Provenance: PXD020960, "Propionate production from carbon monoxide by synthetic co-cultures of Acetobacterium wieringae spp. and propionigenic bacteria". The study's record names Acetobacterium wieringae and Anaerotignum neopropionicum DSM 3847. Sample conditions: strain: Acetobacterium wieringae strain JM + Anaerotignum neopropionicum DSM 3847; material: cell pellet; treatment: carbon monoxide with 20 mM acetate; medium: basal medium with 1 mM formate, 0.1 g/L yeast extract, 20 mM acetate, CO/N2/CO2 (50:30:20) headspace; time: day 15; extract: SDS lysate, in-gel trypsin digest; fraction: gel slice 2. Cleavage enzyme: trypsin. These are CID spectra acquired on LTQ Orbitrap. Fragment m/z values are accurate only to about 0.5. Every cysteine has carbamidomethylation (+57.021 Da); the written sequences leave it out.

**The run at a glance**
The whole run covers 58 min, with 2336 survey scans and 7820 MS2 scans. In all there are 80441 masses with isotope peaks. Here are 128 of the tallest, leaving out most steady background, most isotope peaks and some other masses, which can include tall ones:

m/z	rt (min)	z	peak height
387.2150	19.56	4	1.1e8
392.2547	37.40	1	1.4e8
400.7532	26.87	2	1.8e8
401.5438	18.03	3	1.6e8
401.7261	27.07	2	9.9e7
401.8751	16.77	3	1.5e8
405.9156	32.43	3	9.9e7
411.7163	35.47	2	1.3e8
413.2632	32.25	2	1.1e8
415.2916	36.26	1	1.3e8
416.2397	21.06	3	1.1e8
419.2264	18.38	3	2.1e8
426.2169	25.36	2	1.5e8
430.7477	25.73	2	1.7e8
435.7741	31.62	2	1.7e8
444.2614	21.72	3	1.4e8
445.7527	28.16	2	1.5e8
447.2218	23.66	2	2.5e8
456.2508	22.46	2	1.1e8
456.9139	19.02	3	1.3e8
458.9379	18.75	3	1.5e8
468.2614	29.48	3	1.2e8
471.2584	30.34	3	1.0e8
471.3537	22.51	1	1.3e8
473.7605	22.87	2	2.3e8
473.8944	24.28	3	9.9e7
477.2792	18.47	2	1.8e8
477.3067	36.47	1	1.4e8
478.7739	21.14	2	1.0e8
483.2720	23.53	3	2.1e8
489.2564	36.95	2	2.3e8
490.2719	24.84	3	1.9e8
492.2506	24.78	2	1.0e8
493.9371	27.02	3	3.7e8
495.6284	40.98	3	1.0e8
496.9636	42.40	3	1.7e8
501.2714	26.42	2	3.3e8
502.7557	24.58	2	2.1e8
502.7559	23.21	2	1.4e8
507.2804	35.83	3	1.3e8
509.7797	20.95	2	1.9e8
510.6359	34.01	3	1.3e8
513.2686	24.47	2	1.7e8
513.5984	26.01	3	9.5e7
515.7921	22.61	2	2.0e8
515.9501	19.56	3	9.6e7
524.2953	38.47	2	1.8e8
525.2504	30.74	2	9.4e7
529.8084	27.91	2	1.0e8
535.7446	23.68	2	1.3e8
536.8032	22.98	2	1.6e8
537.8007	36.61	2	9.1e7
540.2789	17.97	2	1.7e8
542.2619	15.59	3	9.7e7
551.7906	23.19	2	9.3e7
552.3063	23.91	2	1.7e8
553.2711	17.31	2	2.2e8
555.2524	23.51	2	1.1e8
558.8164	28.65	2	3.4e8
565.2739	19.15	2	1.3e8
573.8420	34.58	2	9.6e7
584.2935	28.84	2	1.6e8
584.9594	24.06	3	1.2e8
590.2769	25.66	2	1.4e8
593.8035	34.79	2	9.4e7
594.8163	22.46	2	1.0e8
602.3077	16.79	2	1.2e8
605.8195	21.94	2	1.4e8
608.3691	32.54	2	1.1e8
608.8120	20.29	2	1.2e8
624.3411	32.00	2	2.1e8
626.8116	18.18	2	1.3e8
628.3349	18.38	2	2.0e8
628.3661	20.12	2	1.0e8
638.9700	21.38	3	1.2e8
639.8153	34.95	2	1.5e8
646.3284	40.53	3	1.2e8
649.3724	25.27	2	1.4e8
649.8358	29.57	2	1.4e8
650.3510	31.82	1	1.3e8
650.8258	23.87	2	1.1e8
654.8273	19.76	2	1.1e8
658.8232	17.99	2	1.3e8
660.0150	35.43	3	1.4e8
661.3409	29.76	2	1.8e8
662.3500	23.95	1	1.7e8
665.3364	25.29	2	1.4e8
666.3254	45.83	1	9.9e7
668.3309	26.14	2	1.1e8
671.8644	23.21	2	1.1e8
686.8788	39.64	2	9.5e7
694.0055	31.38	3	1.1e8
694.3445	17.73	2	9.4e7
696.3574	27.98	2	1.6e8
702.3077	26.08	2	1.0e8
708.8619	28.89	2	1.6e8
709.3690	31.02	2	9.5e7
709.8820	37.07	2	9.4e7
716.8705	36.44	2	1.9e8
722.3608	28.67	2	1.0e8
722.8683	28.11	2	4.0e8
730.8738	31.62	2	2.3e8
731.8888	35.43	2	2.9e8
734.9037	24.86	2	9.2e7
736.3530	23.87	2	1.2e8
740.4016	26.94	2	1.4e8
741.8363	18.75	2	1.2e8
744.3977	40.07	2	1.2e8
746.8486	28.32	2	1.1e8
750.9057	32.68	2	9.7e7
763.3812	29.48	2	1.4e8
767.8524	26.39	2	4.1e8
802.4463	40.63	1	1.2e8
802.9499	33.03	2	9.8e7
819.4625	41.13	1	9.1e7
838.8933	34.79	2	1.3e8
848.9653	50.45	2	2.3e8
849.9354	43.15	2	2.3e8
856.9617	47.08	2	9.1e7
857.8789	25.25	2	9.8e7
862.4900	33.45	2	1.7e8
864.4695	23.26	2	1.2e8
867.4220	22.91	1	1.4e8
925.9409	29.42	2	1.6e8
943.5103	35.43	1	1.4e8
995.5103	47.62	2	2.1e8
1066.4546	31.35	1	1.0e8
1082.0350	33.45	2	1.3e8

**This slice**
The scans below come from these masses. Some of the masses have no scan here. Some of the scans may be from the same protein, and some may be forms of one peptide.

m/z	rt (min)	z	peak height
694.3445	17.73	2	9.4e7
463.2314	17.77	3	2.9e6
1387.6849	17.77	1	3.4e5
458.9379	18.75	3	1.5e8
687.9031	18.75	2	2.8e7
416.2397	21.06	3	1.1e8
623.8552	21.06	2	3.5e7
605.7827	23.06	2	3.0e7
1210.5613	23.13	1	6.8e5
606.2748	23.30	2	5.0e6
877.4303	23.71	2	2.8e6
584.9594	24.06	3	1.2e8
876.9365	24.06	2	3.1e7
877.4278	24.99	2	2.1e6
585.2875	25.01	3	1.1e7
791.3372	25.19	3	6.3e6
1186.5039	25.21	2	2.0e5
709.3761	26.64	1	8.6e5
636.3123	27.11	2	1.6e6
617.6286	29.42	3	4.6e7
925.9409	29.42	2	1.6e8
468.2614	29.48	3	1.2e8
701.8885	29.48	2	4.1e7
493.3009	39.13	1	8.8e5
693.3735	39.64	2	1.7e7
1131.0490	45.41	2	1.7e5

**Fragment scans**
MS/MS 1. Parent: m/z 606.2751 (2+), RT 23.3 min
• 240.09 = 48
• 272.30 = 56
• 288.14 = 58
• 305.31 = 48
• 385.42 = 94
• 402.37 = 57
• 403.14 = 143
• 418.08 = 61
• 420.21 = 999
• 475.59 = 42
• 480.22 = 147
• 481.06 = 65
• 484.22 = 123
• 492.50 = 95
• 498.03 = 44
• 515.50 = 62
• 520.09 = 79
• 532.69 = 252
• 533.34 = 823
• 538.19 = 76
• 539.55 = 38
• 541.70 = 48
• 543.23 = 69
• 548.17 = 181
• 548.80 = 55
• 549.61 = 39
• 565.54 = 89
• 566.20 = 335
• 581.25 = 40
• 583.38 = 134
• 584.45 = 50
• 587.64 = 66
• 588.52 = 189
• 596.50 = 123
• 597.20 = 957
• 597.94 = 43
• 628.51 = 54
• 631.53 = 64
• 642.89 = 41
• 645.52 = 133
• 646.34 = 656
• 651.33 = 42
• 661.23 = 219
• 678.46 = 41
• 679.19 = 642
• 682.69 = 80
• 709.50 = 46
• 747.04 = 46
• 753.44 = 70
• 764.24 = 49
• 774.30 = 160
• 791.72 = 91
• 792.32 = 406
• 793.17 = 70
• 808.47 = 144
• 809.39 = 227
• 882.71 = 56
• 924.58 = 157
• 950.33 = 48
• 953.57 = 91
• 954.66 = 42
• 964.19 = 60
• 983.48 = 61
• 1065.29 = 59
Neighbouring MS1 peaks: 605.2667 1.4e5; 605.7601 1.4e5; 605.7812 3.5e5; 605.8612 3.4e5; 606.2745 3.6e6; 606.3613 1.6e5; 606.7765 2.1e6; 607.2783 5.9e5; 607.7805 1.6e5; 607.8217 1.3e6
Annotation: 305.31 is y3, 403.14 is b4, 420.21 is y4, 533.34 is y5, 538.19 is a5, 548.17 is b5-H2O, 548.80 is y10 2+, 566.20 is b5, 597.20 is precursor-H2O 2+, 646.34 is y6, 661.23 is b6-H2O, 679.19 is b6, 774.30 is b7-H2O, 792.32 is b7, 793.17 is b7 isotope, 809.39 is y7, 924.58 is y8, 1065.29 is b10
Suggested sequence: DGDDYIIN(deam)GTK
Chance of being right: 0.98
From: Acyl-CoA dehydrogenase (acdA_1, A0A136WBL6, Anaerotignum neopropionicum)

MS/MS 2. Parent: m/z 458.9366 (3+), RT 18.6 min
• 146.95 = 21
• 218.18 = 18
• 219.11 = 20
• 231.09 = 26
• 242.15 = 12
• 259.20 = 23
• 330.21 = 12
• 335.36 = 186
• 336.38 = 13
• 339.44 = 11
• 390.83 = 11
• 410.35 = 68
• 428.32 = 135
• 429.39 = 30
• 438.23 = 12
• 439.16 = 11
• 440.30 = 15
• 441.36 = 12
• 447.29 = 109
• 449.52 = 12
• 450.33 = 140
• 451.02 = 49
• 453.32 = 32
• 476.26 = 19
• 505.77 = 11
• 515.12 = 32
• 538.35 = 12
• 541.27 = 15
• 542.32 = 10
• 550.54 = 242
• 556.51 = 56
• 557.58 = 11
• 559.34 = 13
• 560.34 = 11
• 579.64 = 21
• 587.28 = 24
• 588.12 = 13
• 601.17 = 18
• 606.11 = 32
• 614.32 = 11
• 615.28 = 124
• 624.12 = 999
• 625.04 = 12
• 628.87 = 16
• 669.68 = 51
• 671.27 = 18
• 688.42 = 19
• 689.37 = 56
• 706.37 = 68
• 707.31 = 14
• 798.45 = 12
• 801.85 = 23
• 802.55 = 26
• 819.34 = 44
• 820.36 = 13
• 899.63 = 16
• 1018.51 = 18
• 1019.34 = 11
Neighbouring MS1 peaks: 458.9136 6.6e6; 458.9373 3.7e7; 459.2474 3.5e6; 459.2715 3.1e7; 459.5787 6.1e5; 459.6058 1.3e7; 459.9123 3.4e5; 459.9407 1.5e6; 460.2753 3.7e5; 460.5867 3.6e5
Annotation: 146.95 is y1, 259.20 is b2-NH3, 335.36 is y6 2+, 428.32 is y4, 429.39 is y4 isotope, 450.33 is y8 2+, 515.12 is y9 2+, 550.54 is y10 2+, 556.51 is y5, 557.58 is y5 isotope, 579.64 is b10 2+, 606.11 is b11-H2O 2+, 624.12 is y11 2+, 669.68 is y6, 689.37 is b6-NH3, 706.37 is b6, 707.31 is b6 isotope, 819.34 is b7, 820.36 is b7 isotope
Suggested sequence: KFAETEIKPIAK
Chance of being right: 0.99
From: Acyl-CoA dehydrogenase (acdA_1, A0A136WBL6, Anaerotignum neopropionicum)

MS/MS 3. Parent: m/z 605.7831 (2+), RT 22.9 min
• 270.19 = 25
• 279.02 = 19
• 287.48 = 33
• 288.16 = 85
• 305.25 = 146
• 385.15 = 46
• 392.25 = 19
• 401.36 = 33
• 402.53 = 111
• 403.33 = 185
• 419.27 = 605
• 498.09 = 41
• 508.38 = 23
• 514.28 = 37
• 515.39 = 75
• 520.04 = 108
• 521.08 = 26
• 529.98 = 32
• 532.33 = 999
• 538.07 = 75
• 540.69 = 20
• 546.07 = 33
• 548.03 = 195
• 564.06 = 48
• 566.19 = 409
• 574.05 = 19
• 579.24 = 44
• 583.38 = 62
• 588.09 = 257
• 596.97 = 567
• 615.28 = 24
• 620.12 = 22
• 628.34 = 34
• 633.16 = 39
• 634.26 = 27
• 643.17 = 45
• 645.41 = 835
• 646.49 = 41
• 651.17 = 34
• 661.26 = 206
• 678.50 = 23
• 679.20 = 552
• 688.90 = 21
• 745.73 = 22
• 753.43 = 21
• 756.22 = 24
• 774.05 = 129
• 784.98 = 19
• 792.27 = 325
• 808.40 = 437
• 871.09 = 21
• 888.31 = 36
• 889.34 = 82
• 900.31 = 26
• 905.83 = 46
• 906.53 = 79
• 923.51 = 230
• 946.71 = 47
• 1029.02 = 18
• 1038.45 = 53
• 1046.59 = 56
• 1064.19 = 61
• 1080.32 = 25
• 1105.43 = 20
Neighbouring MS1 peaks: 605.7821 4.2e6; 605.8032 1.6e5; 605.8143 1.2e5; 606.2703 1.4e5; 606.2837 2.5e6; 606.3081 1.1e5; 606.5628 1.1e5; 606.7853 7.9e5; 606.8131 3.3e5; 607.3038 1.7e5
Relative to scan 1, the neutral mass is about 0.98 Da lighter. Recurring here: that scan's b4, b5, b6, b7 and y3.
Annotation: 270.19 is b3-H2O, 288.16 is b3, 305.25 is y3, 385.15 is b4-H2O, 403.33 is b4, 419.27 is y4, 514.28 is y5-H2O, 515.39 is y5-NH3, 520.04 is y9 2+, 532.33 is y5, 548.03 is b5-H2O, 566.19 is b5, 596.97 is precursor-H2O 2+, 628.34 is y6-NH3, 645.41 is y6, 646.49 is y6 isotope, 661.26 is b6-H2O, 679.20 is b6, 792.27 is b7, 808.40 is y7, 888.31 is b8-H2O, 889.34 is b8-NH3, 923.51 is y8, 1038.45 is y9, 1046.59 is b10-H2O
Suggested sequence: DGDDYIINGTK
Chance of being right: 0.99
From: Acyl-CoA dehydrogenase (acdA_1, A0A136WBL6, Anaerotignum neopropionicum)

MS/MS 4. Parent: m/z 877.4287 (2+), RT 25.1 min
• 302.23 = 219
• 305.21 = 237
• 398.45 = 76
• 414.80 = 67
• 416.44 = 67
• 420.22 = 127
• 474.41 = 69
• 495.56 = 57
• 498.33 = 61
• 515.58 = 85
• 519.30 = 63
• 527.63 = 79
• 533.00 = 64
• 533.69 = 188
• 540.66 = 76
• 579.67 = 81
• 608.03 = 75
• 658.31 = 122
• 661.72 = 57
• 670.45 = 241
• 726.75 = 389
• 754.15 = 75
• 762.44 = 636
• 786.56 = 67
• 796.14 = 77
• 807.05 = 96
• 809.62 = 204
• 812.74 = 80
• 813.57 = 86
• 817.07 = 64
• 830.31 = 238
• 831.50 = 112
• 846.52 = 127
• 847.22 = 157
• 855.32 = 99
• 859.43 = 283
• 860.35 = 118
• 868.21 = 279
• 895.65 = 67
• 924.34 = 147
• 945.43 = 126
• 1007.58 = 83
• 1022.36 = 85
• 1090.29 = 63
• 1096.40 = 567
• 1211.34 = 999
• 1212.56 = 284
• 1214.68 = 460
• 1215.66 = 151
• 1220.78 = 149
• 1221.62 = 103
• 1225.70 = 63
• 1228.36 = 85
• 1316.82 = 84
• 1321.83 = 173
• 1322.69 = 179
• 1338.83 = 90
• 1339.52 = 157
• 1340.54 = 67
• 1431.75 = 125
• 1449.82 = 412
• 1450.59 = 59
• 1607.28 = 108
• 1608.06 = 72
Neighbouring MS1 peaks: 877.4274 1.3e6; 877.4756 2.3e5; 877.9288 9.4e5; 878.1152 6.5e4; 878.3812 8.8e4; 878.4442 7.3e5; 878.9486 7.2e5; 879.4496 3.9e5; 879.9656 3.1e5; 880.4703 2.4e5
Relative to scan 1, this peptide measures about 542.31 Da heavier. Shared peaks include scan 1's y3, y4, y7 and y8. Shifted by that mass: scan 1's b4 to 945.43 (b9 here).
Annotation: 302.23 is b3, 305.21 is y3, 420.22 is y4, 658.31 is b6, 670.45 is y12 2+, 726.75 is y13 2+, 762.44 is y14 2+, 809.62 is y7, 830.31 is b8, 831.50 is b8 isotope, 868.21 is precursor-H2O 2+, 924.34 is y8, 945.43 is b9, 1090.29 is b10-H2O, 1096.40 is y10, 1211.34 is y11, 1322.69 is y12-NH3, 1339.52 is y12, 1340.54 is y12 isotope, 1431.75 is b13-H2O, 1449.82 is b13
Suggested sequence: TEALKDGDDYIIN(deam)GTK
Chance of being right: 0.99
From: Acyl-CoA dehydrogenase (acdA_1, A0A136WBL6, Anaerotignum neopropionicum)

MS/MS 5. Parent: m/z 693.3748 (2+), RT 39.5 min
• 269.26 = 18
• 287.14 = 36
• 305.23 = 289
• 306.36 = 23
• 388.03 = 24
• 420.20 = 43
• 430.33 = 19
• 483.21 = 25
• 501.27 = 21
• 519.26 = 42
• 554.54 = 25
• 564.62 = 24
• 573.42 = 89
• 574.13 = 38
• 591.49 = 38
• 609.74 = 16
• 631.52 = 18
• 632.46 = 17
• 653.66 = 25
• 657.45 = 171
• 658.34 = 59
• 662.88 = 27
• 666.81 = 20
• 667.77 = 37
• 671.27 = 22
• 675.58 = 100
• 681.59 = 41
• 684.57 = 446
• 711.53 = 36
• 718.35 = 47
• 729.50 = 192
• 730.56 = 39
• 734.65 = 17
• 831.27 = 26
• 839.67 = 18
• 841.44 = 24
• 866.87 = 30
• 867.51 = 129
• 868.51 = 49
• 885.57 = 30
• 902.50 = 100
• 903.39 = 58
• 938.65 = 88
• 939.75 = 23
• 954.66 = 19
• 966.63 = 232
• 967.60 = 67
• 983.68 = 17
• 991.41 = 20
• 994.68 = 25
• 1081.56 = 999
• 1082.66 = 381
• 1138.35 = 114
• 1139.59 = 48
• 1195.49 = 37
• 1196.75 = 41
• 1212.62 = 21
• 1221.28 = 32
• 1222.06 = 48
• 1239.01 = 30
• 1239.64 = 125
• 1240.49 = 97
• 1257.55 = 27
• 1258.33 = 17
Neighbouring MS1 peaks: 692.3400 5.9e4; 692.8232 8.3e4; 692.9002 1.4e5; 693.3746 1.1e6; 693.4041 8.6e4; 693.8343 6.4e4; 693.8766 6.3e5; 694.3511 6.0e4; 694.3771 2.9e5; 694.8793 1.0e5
Annotation: 287.14 is y3-H2O, 305.23 is y3, 388.03 is b3, 420.20 is y4, 483.21 is b4-H2O, 519.26 is y5, 573.42 is y10 2+, 657.45 is b5, 658.34 is b5 isotope, 684.57 is precursor-H2O 2+, 711.53 is y7-H2O, 729.50 is y7, 730.56 is y7 isotope, 867.51 is b7, 885.57 is y8, 938.65 is a8, 966.63 is b8, 967.60 is b8 isotope, 1081.56 is b9, 1082.66 is b9 isotope, 1239.64 is b11, 1240.49 is b11 isotope
Suggested sequence: (pyro)-QEFLRPLVDGTK
Chance of being right: 0.99
From: Acyl-CoA dehydrogenase (acdA_1, A0A136WBL6, Anaerotignum neopropionicum)

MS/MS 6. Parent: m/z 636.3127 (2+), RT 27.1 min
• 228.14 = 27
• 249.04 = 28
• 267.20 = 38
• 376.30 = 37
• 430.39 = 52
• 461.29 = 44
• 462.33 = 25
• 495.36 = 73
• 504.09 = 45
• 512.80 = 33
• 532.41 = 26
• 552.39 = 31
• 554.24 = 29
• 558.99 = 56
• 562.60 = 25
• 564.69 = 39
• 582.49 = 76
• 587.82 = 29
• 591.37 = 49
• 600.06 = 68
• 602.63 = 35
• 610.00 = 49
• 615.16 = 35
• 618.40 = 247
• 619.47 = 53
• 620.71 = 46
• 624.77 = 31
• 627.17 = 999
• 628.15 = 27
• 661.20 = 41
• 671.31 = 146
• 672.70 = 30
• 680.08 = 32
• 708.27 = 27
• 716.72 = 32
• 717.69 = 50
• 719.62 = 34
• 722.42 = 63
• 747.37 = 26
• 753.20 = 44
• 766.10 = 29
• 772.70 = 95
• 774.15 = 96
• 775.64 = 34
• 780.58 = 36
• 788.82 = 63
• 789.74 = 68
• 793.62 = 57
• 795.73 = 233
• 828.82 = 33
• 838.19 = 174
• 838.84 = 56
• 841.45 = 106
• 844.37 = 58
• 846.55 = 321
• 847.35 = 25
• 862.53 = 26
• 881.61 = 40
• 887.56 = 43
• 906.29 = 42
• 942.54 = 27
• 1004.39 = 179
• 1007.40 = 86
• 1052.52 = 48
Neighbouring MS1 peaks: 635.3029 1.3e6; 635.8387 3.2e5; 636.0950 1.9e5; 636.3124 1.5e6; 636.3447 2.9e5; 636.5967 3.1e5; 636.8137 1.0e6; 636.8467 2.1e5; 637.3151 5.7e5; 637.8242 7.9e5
Annotation: 461.29 is b4-H2O, 532.41 is b5-H2O, 591.37 is y5, 627.17 is precursor-H2O 2+, 722.42 is y6, 1007.40 is y9
Suggested sequence: TYTLAMEEVSK
Chance of being right: 0.85
From: Acyl-CoA dehydrogenase (acdA_1, A0A136WBL6, Anaerotignum neopropionicum)

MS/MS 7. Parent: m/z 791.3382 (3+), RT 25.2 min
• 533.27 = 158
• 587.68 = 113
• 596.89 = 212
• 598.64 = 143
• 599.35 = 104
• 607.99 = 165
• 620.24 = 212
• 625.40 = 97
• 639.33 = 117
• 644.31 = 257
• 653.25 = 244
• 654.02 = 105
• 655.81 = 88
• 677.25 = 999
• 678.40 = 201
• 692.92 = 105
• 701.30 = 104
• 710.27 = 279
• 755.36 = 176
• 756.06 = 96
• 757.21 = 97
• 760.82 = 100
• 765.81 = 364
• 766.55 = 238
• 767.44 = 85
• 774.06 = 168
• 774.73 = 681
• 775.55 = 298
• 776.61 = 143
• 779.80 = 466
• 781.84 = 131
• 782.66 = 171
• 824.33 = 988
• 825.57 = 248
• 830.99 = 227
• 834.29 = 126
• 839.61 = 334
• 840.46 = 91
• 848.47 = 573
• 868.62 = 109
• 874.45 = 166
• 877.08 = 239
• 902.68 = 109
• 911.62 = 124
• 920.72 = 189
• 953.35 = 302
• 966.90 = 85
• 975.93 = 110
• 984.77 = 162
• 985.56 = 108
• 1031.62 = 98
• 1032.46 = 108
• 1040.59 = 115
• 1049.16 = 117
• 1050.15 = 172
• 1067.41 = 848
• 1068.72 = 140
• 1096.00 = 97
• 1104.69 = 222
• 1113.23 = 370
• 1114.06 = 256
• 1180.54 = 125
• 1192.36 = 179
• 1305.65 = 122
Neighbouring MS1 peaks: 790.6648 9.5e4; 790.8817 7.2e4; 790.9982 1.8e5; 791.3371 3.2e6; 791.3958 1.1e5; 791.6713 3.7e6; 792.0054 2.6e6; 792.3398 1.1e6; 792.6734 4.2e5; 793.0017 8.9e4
Annotation: 533.27 is y4, 587.68 is b10-H2O 2+, 596.89 is b10 2+, 620.24 is y5, 653.25 is b11 2+, 677.25 is y6, 678.40 is y6 isotope, 710.27 is b12 2+, 765.81 is b13-H2O 2+, 774.73 is b13 2+, 824.33 is y7, 848.47 is b14 2+, 874.45 is y14 2+, 877.08 is b15 2+, 953.35 is y8, 984.77 is b17 2+, 1032.46 is b9, 1067.41 is y9, 1113.23 is b19 2+, 1180.54 is y10, 1192.36 is b10
Suggested sequence: SVHTSLCCSCINEFGSEEQK
Chance of being right: 0.99
From: Acyl-CoA dehydrogenase (acdA_1, A0A136WBL6, Anaerotignum neopropionicum)

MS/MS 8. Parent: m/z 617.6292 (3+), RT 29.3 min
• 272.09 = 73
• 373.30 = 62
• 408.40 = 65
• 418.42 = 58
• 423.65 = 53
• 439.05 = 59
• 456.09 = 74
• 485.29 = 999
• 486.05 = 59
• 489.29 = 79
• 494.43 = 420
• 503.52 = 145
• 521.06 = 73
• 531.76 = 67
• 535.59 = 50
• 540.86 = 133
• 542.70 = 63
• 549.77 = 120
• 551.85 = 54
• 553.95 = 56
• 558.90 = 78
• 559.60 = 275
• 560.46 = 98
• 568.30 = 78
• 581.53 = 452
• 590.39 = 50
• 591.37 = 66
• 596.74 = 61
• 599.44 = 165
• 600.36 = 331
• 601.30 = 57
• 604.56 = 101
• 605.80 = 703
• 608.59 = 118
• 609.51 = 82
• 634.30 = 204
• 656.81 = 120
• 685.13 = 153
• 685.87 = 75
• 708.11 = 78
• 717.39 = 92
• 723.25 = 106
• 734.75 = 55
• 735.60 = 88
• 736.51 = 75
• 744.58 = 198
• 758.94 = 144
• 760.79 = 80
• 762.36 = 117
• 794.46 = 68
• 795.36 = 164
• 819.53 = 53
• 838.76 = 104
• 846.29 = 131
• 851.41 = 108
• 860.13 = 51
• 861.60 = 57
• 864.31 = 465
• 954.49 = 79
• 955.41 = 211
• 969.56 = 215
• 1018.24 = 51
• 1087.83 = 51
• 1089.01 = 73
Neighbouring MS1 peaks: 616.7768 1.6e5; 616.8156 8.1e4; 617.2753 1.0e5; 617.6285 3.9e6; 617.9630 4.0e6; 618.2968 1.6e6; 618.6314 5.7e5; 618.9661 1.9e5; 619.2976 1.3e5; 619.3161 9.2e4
Annotation: 418.42 is y4, 485.29 is y11-H2O 2+, 489.29 is y5, 494.43 is y11 2+, 549.77 is y12-H2O 2+, 558.90 is y12 2+, 600.36 is y13-H2O 2+, 634.30 is b6, 656.81 is y14-H2O 2+, 717.39 is b15 2+ or b7-H2O, 758.94 is y16-H2O 2+, 760.79 is b16 2+, 762.36 is y8, 838.76 is b18 2+ or y17-H2O 2+, 846.29 is b8-H2O, 864.31 is b8
Suggested sequence: VGCFGLTEPGAGTDASGVR
Chance of being right: 0.99
From: Acyl-CoA dehydrogenase (acdA_1, A0A136WBL6, Anaerotignum neopropionicum)

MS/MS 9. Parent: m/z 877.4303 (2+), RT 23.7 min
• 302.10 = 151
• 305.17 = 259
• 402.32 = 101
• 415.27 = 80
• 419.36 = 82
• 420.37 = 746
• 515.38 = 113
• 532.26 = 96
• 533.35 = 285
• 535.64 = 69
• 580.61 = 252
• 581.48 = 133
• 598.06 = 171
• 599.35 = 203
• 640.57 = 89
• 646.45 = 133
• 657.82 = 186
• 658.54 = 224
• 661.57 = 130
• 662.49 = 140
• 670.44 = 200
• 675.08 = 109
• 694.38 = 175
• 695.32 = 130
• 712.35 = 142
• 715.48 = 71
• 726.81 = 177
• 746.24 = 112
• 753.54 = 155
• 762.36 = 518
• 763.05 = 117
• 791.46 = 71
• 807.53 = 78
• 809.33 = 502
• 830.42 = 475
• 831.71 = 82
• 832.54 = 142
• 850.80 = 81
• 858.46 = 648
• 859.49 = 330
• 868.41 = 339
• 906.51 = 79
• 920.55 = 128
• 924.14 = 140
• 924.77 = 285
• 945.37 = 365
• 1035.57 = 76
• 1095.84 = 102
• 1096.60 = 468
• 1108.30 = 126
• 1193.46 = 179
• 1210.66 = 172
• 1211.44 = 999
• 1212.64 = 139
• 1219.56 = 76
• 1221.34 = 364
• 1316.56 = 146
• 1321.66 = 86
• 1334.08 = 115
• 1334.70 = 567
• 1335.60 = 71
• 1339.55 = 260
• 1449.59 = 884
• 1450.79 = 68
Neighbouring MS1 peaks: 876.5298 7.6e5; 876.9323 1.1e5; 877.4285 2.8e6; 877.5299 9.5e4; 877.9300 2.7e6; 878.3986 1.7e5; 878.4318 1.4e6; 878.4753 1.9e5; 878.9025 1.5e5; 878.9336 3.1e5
The same precursor as scan 4. Shared peaks include scan 4's y4, y7, y10, y11, y12, y12 2+, y13 2+ and y14 2+.
Annotation: 302.10 is b3, 305.17 is y3, 415.27 is b4, 420.37 is y4, 515.38 is a5 or y5-H2O, 533.35 is y5, 646.45 is y6, 658.54 is b6, 670.44 is y12 2+, 715.48 is b7, 726.81 is y13 2+, 762.36 is y14 2+, 791.46 is y7-H2O, 809.33 is y7, 830.42 is b8, 868.41 is precursor-H2O 2+, 906.51 is y8-H2O, 945.37 is b9, 1096.60 is y10, 1108.30 is b10, 1193.46 is y11-H2O or a11, 1211.44 is y11, 1212.64 is y11 isotope, 1221.34 is b11, 1316.56 is b12-H2O, 1321.66 is y12-H2O, 1334.70 is b12, 1335.60 is b12 isotope, 1339.55 is y12, 1449.59 is b13
Suggested sequence: TEALKDGDDYIIN(deam)GTK
Chance of being right: 0.98
From: Acyl-CoA dehydrogenase (acdA_1, A0A136WBL6, Anaerotignum neopropionicum)

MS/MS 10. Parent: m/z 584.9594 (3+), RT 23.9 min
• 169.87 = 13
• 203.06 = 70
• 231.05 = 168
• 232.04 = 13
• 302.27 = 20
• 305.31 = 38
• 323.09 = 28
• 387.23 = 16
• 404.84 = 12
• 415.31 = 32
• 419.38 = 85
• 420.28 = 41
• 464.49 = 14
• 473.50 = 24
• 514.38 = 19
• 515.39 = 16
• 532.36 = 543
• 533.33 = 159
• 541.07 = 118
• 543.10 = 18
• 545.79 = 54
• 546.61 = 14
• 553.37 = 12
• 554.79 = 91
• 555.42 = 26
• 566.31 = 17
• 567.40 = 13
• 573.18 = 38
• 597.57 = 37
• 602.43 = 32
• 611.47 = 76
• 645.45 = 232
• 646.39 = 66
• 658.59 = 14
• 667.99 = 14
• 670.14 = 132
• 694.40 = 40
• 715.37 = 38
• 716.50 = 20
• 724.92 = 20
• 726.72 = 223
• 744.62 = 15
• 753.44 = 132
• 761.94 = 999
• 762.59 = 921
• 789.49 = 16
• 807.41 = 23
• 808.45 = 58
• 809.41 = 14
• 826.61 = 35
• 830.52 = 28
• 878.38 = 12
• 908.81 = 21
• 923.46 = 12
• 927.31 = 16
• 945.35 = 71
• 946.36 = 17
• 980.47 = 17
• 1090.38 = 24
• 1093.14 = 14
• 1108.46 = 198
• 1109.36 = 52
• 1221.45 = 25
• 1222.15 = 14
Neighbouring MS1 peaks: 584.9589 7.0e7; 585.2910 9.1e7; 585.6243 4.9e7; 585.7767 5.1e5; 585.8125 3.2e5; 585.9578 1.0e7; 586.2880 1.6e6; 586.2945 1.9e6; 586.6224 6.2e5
Compared with scan 4, the neutral mass is about 0.99 Da lighter. Shared peaks include that scan's b3, b8, b9, y3, y12 2+, y13 2+ and y14 2+.
Annotation: 203.06 is a2, 231.05 is b2, 302.27 is b3, 305.31 is y3, 415.31 is b4, 419.38 is y4, 473.50 is b9 2+, 532.36 is y5, 533.33 is y5 isotope, 554.79 is b10 2+, 602.43 is b11-H2O 2+, 611.47 is b11 2+, 645.45 is y6, 646.39 is y6 isotope, 670.14 is y12 2+, 715.37 is b7, 716.50 is b7 isotope, 726.72 is y13 2+, 761.94 is y14 2+, 808.45 is y7, 809.41 is y7 isotope, 826.61 is y15 2+, 830.52 is b8, 923.46 is y8, 945.35 is b9, 946.36 is b9 isotope, 1090.38 is b10-H2O, 1108.46 is b10, 1109.36 is b10 isotope, 1221.45 is b11
Suggested sequence: TEALKDGDDYIINGTK
Chance of being right: 0.99
From: Acyl-CoA dehydrogenase (acdA_1, A0A136WBL6, Anaerotignum neopropionicum)

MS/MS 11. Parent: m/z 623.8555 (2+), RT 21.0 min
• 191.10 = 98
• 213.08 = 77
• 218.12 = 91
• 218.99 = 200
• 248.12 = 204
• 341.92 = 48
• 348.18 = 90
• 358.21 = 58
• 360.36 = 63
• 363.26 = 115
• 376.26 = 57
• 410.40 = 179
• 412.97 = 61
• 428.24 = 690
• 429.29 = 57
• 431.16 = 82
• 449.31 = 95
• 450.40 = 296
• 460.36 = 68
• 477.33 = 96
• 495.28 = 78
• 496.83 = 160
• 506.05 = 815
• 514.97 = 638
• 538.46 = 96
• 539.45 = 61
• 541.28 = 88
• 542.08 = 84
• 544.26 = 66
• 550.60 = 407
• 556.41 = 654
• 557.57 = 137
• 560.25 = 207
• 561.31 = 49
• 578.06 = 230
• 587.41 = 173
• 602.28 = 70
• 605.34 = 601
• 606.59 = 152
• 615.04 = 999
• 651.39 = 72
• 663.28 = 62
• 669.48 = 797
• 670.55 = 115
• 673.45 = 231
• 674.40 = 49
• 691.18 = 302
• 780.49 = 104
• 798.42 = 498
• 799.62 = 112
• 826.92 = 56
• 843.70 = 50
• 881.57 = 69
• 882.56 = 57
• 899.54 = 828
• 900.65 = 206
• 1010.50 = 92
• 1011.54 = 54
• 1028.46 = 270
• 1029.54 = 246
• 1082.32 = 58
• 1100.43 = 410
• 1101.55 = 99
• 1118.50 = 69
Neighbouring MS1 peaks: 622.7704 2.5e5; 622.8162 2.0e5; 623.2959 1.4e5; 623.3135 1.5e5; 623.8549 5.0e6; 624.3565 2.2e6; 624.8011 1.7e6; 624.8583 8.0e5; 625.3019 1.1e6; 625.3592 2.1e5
Against scan 2, the neutral mass is about 128.09 Da lighter. Shared peaks include scan 2's y4, y5, y6, y8 2+ and y9 2+. Moved by the same mass: scan 2's b6 to 578.06 (b5 here), b7 to 691.18 (b6 here).
Annotation: 191.10 is a2, 218.12 is y2, 218.99 is b2, 348.18 is b3, 410.40 is b7 2+ or y4-H2O, 428.24 is y4, 429.29 is y4 isotope, 431.16 is b4-H2O, 449.31 is b4, 450.40 is y8 2+, 514.97 is y9 2+, 550.60 is y10 2+ or b10 2+, 556.41 is y5, 557.57 is y5 isotope, 560.25 is b5-H2O, 561.31 is b5-H2O isotope, 578.06 is b5, 615.04 is precursor-H2O 2+, 651.39 is y6-H2O, 663.28 is a6, 669.48 is y6, 670.55 is y6 isotope, 691.18 is b6, 780.49 is y7-H2O, 798.42 is y7, 881.57 is y8-H2O, 899.54 is y8, 900.65 is y8 isotope, 1010.50 is y9-H2O, 1028.46 is y9, 1100.43 is b10, 1101.55 is b10 isotope
Suggested sequence: FAETEIKPIAK
Chance of being right: 0.99
From: Acyl-CoA dehydrogenase (acdA_1, A0A136WBL6, Anaerotignum neopropionicum)

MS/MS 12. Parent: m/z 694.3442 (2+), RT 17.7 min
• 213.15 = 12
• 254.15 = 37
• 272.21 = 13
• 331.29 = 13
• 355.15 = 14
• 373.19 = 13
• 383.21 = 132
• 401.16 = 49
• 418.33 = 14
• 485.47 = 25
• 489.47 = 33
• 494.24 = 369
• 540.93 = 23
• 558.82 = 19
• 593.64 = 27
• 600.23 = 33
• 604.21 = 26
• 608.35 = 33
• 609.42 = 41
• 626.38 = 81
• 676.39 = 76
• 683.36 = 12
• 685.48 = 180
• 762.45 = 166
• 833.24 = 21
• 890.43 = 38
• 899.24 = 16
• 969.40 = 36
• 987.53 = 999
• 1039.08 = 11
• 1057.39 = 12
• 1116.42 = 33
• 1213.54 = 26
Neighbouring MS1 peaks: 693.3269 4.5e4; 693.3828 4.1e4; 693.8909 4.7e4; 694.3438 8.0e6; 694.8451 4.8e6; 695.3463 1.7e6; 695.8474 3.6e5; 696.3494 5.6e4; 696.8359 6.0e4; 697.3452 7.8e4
Against scan 8, this peptide measures about 463.19 Da lighter. Shared peaks include scan 8's y5, y8 and y11 2+.
Annotation: 254.15 is b3-H2O, 272.21 is b3, 331.29 is y3, 383.21 is b4-H2O, 485.47 is y11-H2O 2+, 489.47 is y5, 494.24 is y11 2+, 600.23 is y13-H2O 2+, 604.21 is y6, 608.35 is b7-H2O, 609.42 is y13 2+, 626.38 is b7, 683.36 is b8, 685.48 is precursor-H2O 2+, 762.45 is y8, 833.24 is y9, 890.43 is y10, 969.40 is y11-H2O, 987.53 is y11, 1057.39 is b12, 1116.42 is y12, 1213.54 is b14
Suggested sequence: GLTEPGAGTDASGVR
Chance of being right: 0.99
From: Acyl-CoA dehydrogenase (acdA_1, A0A136WBL6, Anaerotignum neopropionicum)

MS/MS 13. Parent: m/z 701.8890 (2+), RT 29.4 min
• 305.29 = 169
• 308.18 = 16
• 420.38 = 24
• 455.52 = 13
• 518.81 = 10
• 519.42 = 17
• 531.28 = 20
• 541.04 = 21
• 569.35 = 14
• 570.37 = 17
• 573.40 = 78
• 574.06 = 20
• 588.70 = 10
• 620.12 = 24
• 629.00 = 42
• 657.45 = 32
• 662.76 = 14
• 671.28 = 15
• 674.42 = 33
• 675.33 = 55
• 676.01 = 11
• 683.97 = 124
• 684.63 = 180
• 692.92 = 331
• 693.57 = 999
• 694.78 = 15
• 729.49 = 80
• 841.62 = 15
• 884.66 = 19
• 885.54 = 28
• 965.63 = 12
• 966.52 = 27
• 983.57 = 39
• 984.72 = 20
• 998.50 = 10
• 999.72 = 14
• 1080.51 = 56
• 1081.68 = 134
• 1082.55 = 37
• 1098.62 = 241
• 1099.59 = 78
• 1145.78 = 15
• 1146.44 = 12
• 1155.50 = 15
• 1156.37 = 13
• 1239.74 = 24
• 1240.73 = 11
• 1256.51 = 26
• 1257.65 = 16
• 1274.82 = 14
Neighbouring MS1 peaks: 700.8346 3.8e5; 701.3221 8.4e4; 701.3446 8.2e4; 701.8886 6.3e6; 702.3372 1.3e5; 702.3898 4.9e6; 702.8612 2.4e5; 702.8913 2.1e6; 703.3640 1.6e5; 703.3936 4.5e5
Against scan 5, this peptide measures about 17.03 Da heavier. Shared peaks include that scan's y3, y4, y7, y8 and y10 2+. Shifted by that mass: scan 5's b5 to 674.42, b8 to 983.57, b9 to 1098.62.
Annotation: 305.29 is y3, 420.38 is y4, 573.40 is y10 2+, 657.45 is b5-NH3, 674.42 is b5, 692.92 is precursor-H2O 2+, 729.49 is y7, 885.54 is y8, 966.52 is b8-NH3, 983.57 is b8, 984.72 is b8 isotope, 1080.51 is b9-H2O, 1081.68 is b9-NH3, 1082.55 is b9-NH3 isotope, 1098.62 is b9, 1099.59 is b9 isotope, 1239.74 is b11-NH3, 1240.73 is b11-NH3 isotope
Suggested sequence: QEFLRPLVDGTK
Chance of being right: 0.99
From: Acyl-CoA dehydrogenase (acdA_1, A0A136WBL6, Anaerotignum neopropionicum)

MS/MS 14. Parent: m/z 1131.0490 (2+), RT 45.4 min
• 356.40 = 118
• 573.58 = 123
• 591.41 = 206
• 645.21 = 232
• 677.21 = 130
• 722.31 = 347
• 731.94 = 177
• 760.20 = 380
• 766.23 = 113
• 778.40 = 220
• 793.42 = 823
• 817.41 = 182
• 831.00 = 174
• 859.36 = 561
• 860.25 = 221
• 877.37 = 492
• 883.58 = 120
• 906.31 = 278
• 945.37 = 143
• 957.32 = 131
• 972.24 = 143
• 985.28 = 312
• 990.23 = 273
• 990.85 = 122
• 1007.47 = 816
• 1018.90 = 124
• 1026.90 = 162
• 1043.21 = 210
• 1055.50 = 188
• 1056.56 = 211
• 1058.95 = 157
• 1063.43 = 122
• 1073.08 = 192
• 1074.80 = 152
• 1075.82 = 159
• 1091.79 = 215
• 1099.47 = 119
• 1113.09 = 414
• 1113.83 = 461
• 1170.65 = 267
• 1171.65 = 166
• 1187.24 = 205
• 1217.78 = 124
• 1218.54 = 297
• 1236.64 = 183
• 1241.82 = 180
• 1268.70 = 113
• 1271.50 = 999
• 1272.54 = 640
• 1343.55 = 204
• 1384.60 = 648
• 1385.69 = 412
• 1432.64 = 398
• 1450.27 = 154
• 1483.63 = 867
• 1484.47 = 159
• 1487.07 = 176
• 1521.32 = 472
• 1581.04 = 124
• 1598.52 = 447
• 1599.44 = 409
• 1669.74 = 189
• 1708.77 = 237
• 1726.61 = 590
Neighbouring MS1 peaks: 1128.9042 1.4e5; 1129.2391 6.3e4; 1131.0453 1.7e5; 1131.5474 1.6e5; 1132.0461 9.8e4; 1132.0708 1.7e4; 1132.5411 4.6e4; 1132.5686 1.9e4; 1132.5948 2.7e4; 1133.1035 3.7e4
Against scan 6, the neutral mass is about 989.47 Da heavier. Shared peaks include that scan's y5, y6 and y9.
Annotation: 591.41 is y5, 645.21 is b7-H2O, 722.31 is y6, 760.20 is b8-H2O, 778.40 is b8, 793.42 is y7, 859.36 is b9-H2O, 877.37 is b9, 906.31 is y8, 972.24 is b10-H2O, 985.28 is y19 2+, 990.23 is b10, 1007.47 is y9, 1063.43 is a11, 1170.65 is y10, 1171.65 is y10 isotope, 1271.50 is y11, 1272.54 is y11 isotope, 1384.60 is y12, 1385.69 is y12 isotope, 1483.63 is y13, 1484.47 is y13 isotope, 1598.52 is y14, 1599.44 is y14 isotope, 1669.74 is y15, 1708.77 is y16-H2O, 1726.61 is y16
Suggested sequence: EYGGQGADVLTYTLAMEEVSK
Chance of being right: 0.90
From: Acyl-CoA dehydrogenase (acdA_1, A0A136WBL6, Anaerotignum neopropionicum)

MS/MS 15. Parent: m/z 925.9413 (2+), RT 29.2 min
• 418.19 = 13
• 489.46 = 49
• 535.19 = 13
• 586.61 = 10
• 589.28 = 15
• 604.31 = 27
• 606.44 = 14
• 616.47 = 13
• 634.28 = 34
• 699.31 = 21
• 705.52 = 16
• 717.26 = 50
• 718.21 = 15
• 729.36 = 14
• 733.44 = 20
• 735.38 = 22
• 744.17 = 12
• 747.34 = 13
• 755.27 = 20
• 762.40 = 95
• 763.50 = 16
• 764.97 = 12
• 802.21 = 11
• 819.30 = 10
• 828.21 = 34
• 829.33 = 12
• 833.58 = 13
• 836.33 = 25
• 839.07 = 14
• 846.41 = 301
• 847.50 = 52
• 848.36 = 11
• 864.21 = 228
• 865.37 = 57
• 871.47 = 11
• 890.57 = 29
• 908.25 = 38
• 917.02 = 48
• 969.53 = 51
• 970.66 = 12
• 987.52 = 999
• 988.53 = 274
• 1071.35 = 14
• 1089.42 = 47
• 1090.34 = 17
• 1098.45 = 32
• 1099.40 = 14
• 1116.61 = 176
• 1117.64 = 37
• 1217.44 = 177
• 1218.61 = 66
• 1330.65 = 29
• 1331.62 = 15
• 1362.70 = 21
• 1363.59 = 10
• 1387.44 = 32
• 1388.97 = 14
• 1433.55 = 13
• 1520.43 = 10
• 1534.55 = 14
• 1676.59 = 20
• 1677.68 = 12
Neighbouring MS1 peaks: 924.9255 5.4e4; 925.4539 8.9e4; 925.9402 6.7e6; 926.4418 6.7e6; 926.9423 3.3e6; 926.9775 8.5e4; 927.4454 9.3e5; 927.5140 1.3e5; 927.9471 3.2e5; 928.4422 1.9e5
The same neutral mass as scan 8, in a different charge state and at about the same time. Recurring here: scan 8's b6, b8, y5 and y8.
Annotation: 489.46 is y5, 604.31 is y6, 634.28 is b6, 717.26 is b7-H2O, 718.21 is b7-H2O isotope, 735.38 is b7, 762.40 is y8, 763.50 is y8 isotope, 836.33 is a8, 846.41 is b8-H2O, 847.50 is b8-H2O isotope, 864.21 is b8, 865.37 is b8 isotope, 890.57 is y10, 917.02 is precursor-H2O 2+, 969.53 is y11-H2O, 970.66 is y11-H2O isotope, 987.52 is y11, 988.53 is y11 isotope, 1089.42 is b11, 1090.34 is b11 isotope, 1098.45 is y12-H2O, 1099.40 is y12-H2O isotope, 1116.61 is y12, 1117.64 is y12 isotope, 1217.44 is y13, 1218.61 is y13 isotope, 1330.65 is y14, 1331.62 is y14 isotope, 1362.70 is b14, 1363.59 is b14 isotope
Suggested sequence: VGCFGLTEPGAGTDASGVR
Chance of being right: 0.99
From: Acyl-CoA dehydrogenase (acdA_1, A0A136WBL6, Anaerotignum neopropionicum)

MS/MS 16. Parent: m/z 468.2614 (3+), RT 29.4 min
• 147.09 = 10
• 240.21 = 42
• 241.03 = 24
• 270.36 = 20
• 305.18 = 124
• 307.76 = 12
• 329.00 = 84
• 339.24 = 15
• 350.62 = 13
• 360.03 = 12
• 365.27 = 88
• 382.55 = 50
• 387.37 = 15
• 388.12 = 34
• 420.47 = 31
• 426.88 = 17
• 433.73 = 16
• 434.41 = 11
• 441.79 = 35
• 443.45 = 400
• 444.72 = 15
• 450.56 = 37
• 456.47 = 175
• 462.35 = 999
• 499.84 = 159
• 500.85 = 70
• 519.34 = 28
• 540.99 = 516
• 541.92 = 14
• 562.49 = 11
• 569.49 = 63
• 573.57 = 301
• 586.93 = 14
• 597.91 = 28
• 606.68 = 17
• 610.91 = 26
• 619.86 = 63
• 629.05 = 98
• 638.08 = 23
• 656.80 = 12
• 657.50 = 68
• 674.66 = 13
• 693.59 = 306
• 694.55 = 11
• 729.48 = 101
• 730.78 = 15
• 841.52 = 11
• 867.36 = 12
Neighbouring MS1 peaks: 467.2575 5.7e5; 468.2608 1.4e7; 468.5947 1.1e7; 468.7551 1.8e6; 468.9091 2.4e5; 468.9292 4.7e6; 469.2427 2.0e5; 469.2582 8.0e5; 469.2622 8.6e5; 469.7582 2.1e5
Same neutral mass as scan 13, at another charge and at about the same time. Shared peaks include scan 13's y3, y7 and y10 2+.
Annotation: 240.21 is b2-H2O, 305.18 is y3, 365.27 is y7 2+, 388.12 is b3-NH3, 443.45 is y8 2+, 462.35 is precursor-H2O 3+, 499.84 is y9 2+, 519.34 is y5, 540.99 is b9-H2O 2+, 569.49 is b10-H2O 2+, 573.57 is y10 2+, 619.86 is b11-H2O 2+, 629.05 is b11 2+ or y11-H2O 2+, 638.08 is y11 2+, 657.50 is b5-NH3, 729.48 is y7
Suggested sequence: QEFLRPLVDGTK
Chance of being right: 0.99
From: Acyl-CoA dehydrogenase (acdA_1, A0A136WBL6, Anaerotignum neopropionicum)

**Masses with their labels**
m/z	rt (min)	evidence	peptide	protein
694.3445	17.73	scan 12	GLTEPGAGTDASGVR	Acyl-CoA dehydrogenase (A0A136WBL6)
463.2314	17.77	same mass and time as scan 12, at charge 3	GLTEPGAGTDASGVR	Acyl-CoA dehydrogenase (A0A136WBL6)
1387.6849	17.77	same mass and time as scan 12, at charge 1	GLTEPGAGTDASGVR	Acyl-CoA dehydrogenase (A0A136WBL6)
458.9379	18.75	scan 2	KFAETEIKPIAK	Acyl-CoA dehydrogenase (A0A136WBL6)
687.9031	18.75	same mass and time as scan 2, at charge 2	KFAETEIKPIAK	Acyl-CoA dehydrogenase (A0A136WBL6)
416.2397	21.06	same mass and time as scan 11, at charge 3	FAETEIKPIAK	Acyl-CoA dehydrogenase (A0A136WBL6)
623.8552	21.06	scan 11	FAETEIKPIAK	Acyl-CoA dehydrogenase (A0A136WBL6)
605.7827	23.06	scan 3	DGDDYIINGTK	Acyl-CoA dehydrogenase (A0A136WBL6)
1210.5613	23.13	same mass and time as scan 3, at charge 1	DGDDYIINGTK	Acyl-CoA dehydrogenase (A0A136WBL6)
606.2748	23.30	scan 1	DGDDYIIN(deam)GTK	Acyl-CoA dehydrogenase (A0A136WBL6)
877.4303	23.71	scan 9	TEALKDGDDYIIN(deam)GTK	Acyl-CoA dehydrogenase (A0A136WBL6)
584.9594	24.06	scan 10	TEALKDGDDYIINGTK	Acyl-CoA dehydrogenase (A0A136WBL6)
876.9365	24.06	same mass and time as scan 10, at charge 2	TEALKDGDDYIINGTK	Acyl-CoA dehydrogenase (A0A136WBL6)
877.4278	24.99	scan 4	TEALKDGDDYIIN(deam)GTK	Acyl-CoA dehydrogenase (A0A136WBL6)
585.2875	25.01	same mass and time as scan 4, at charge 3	TEALKDGDDYIIN(deam)GTK	Acyl-CoA dehydrogenase (A0A136WBL6)
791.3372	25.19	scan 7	SVHTSLCCSCINEFGSEEQK	Acyl-CoA dehydrogenase (A0A136WBL6)
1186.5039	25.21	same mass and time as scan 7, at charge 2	SVHTSLCCSCINEFGSEEQK	Acyl-CoA dehydrogenase (A0A136WBL6)
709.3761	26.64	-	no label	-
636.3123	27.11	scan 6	TYTLAMEEVSK	Acyl-CoA dehydrogenase (A0A136WBL6)
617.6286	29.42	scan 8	VGCFGLTEPGAGTDASGVR	Acyl-CoA dehydrogenase (A0A136WBL6)
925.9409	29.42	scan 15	VGCFGLTEPGAGTDASGVR	Acyl-CoA dehydrogenase (A0A136WBL6)
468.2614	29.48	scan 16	QEFLRPLVDGTK	Acyl-CoA dehydrogenase (A0A136WBL6)
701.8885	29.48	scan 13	QEFLRPLVDGTK	Acyl-CoA dehydrogenase (A0A136WBL6)
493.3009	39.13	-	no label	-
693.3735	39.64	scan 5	(pyro)-QEFLRPLVDGTK	Acyl-CoA dehydrogenase (A0A136WBL6)
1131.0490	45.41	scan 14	EYGGQGADVLTYTLAMEEVSK	Acyl-CoA dehydrogenase (A0A136WBL6)

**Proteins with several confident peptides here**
- Scans 1, 2, 3, 4, 5, 6, 7, 8, 9, 10, 11, 12, 13, 14, 15 and 16: 10 peptides of Acyl-CoA dehydrogenase (acdA_1, A0A136WBL6, Anaerotignum neopropionicum). These scans cover residues 18-29, 58-78 and 88-154 of its 379 residues.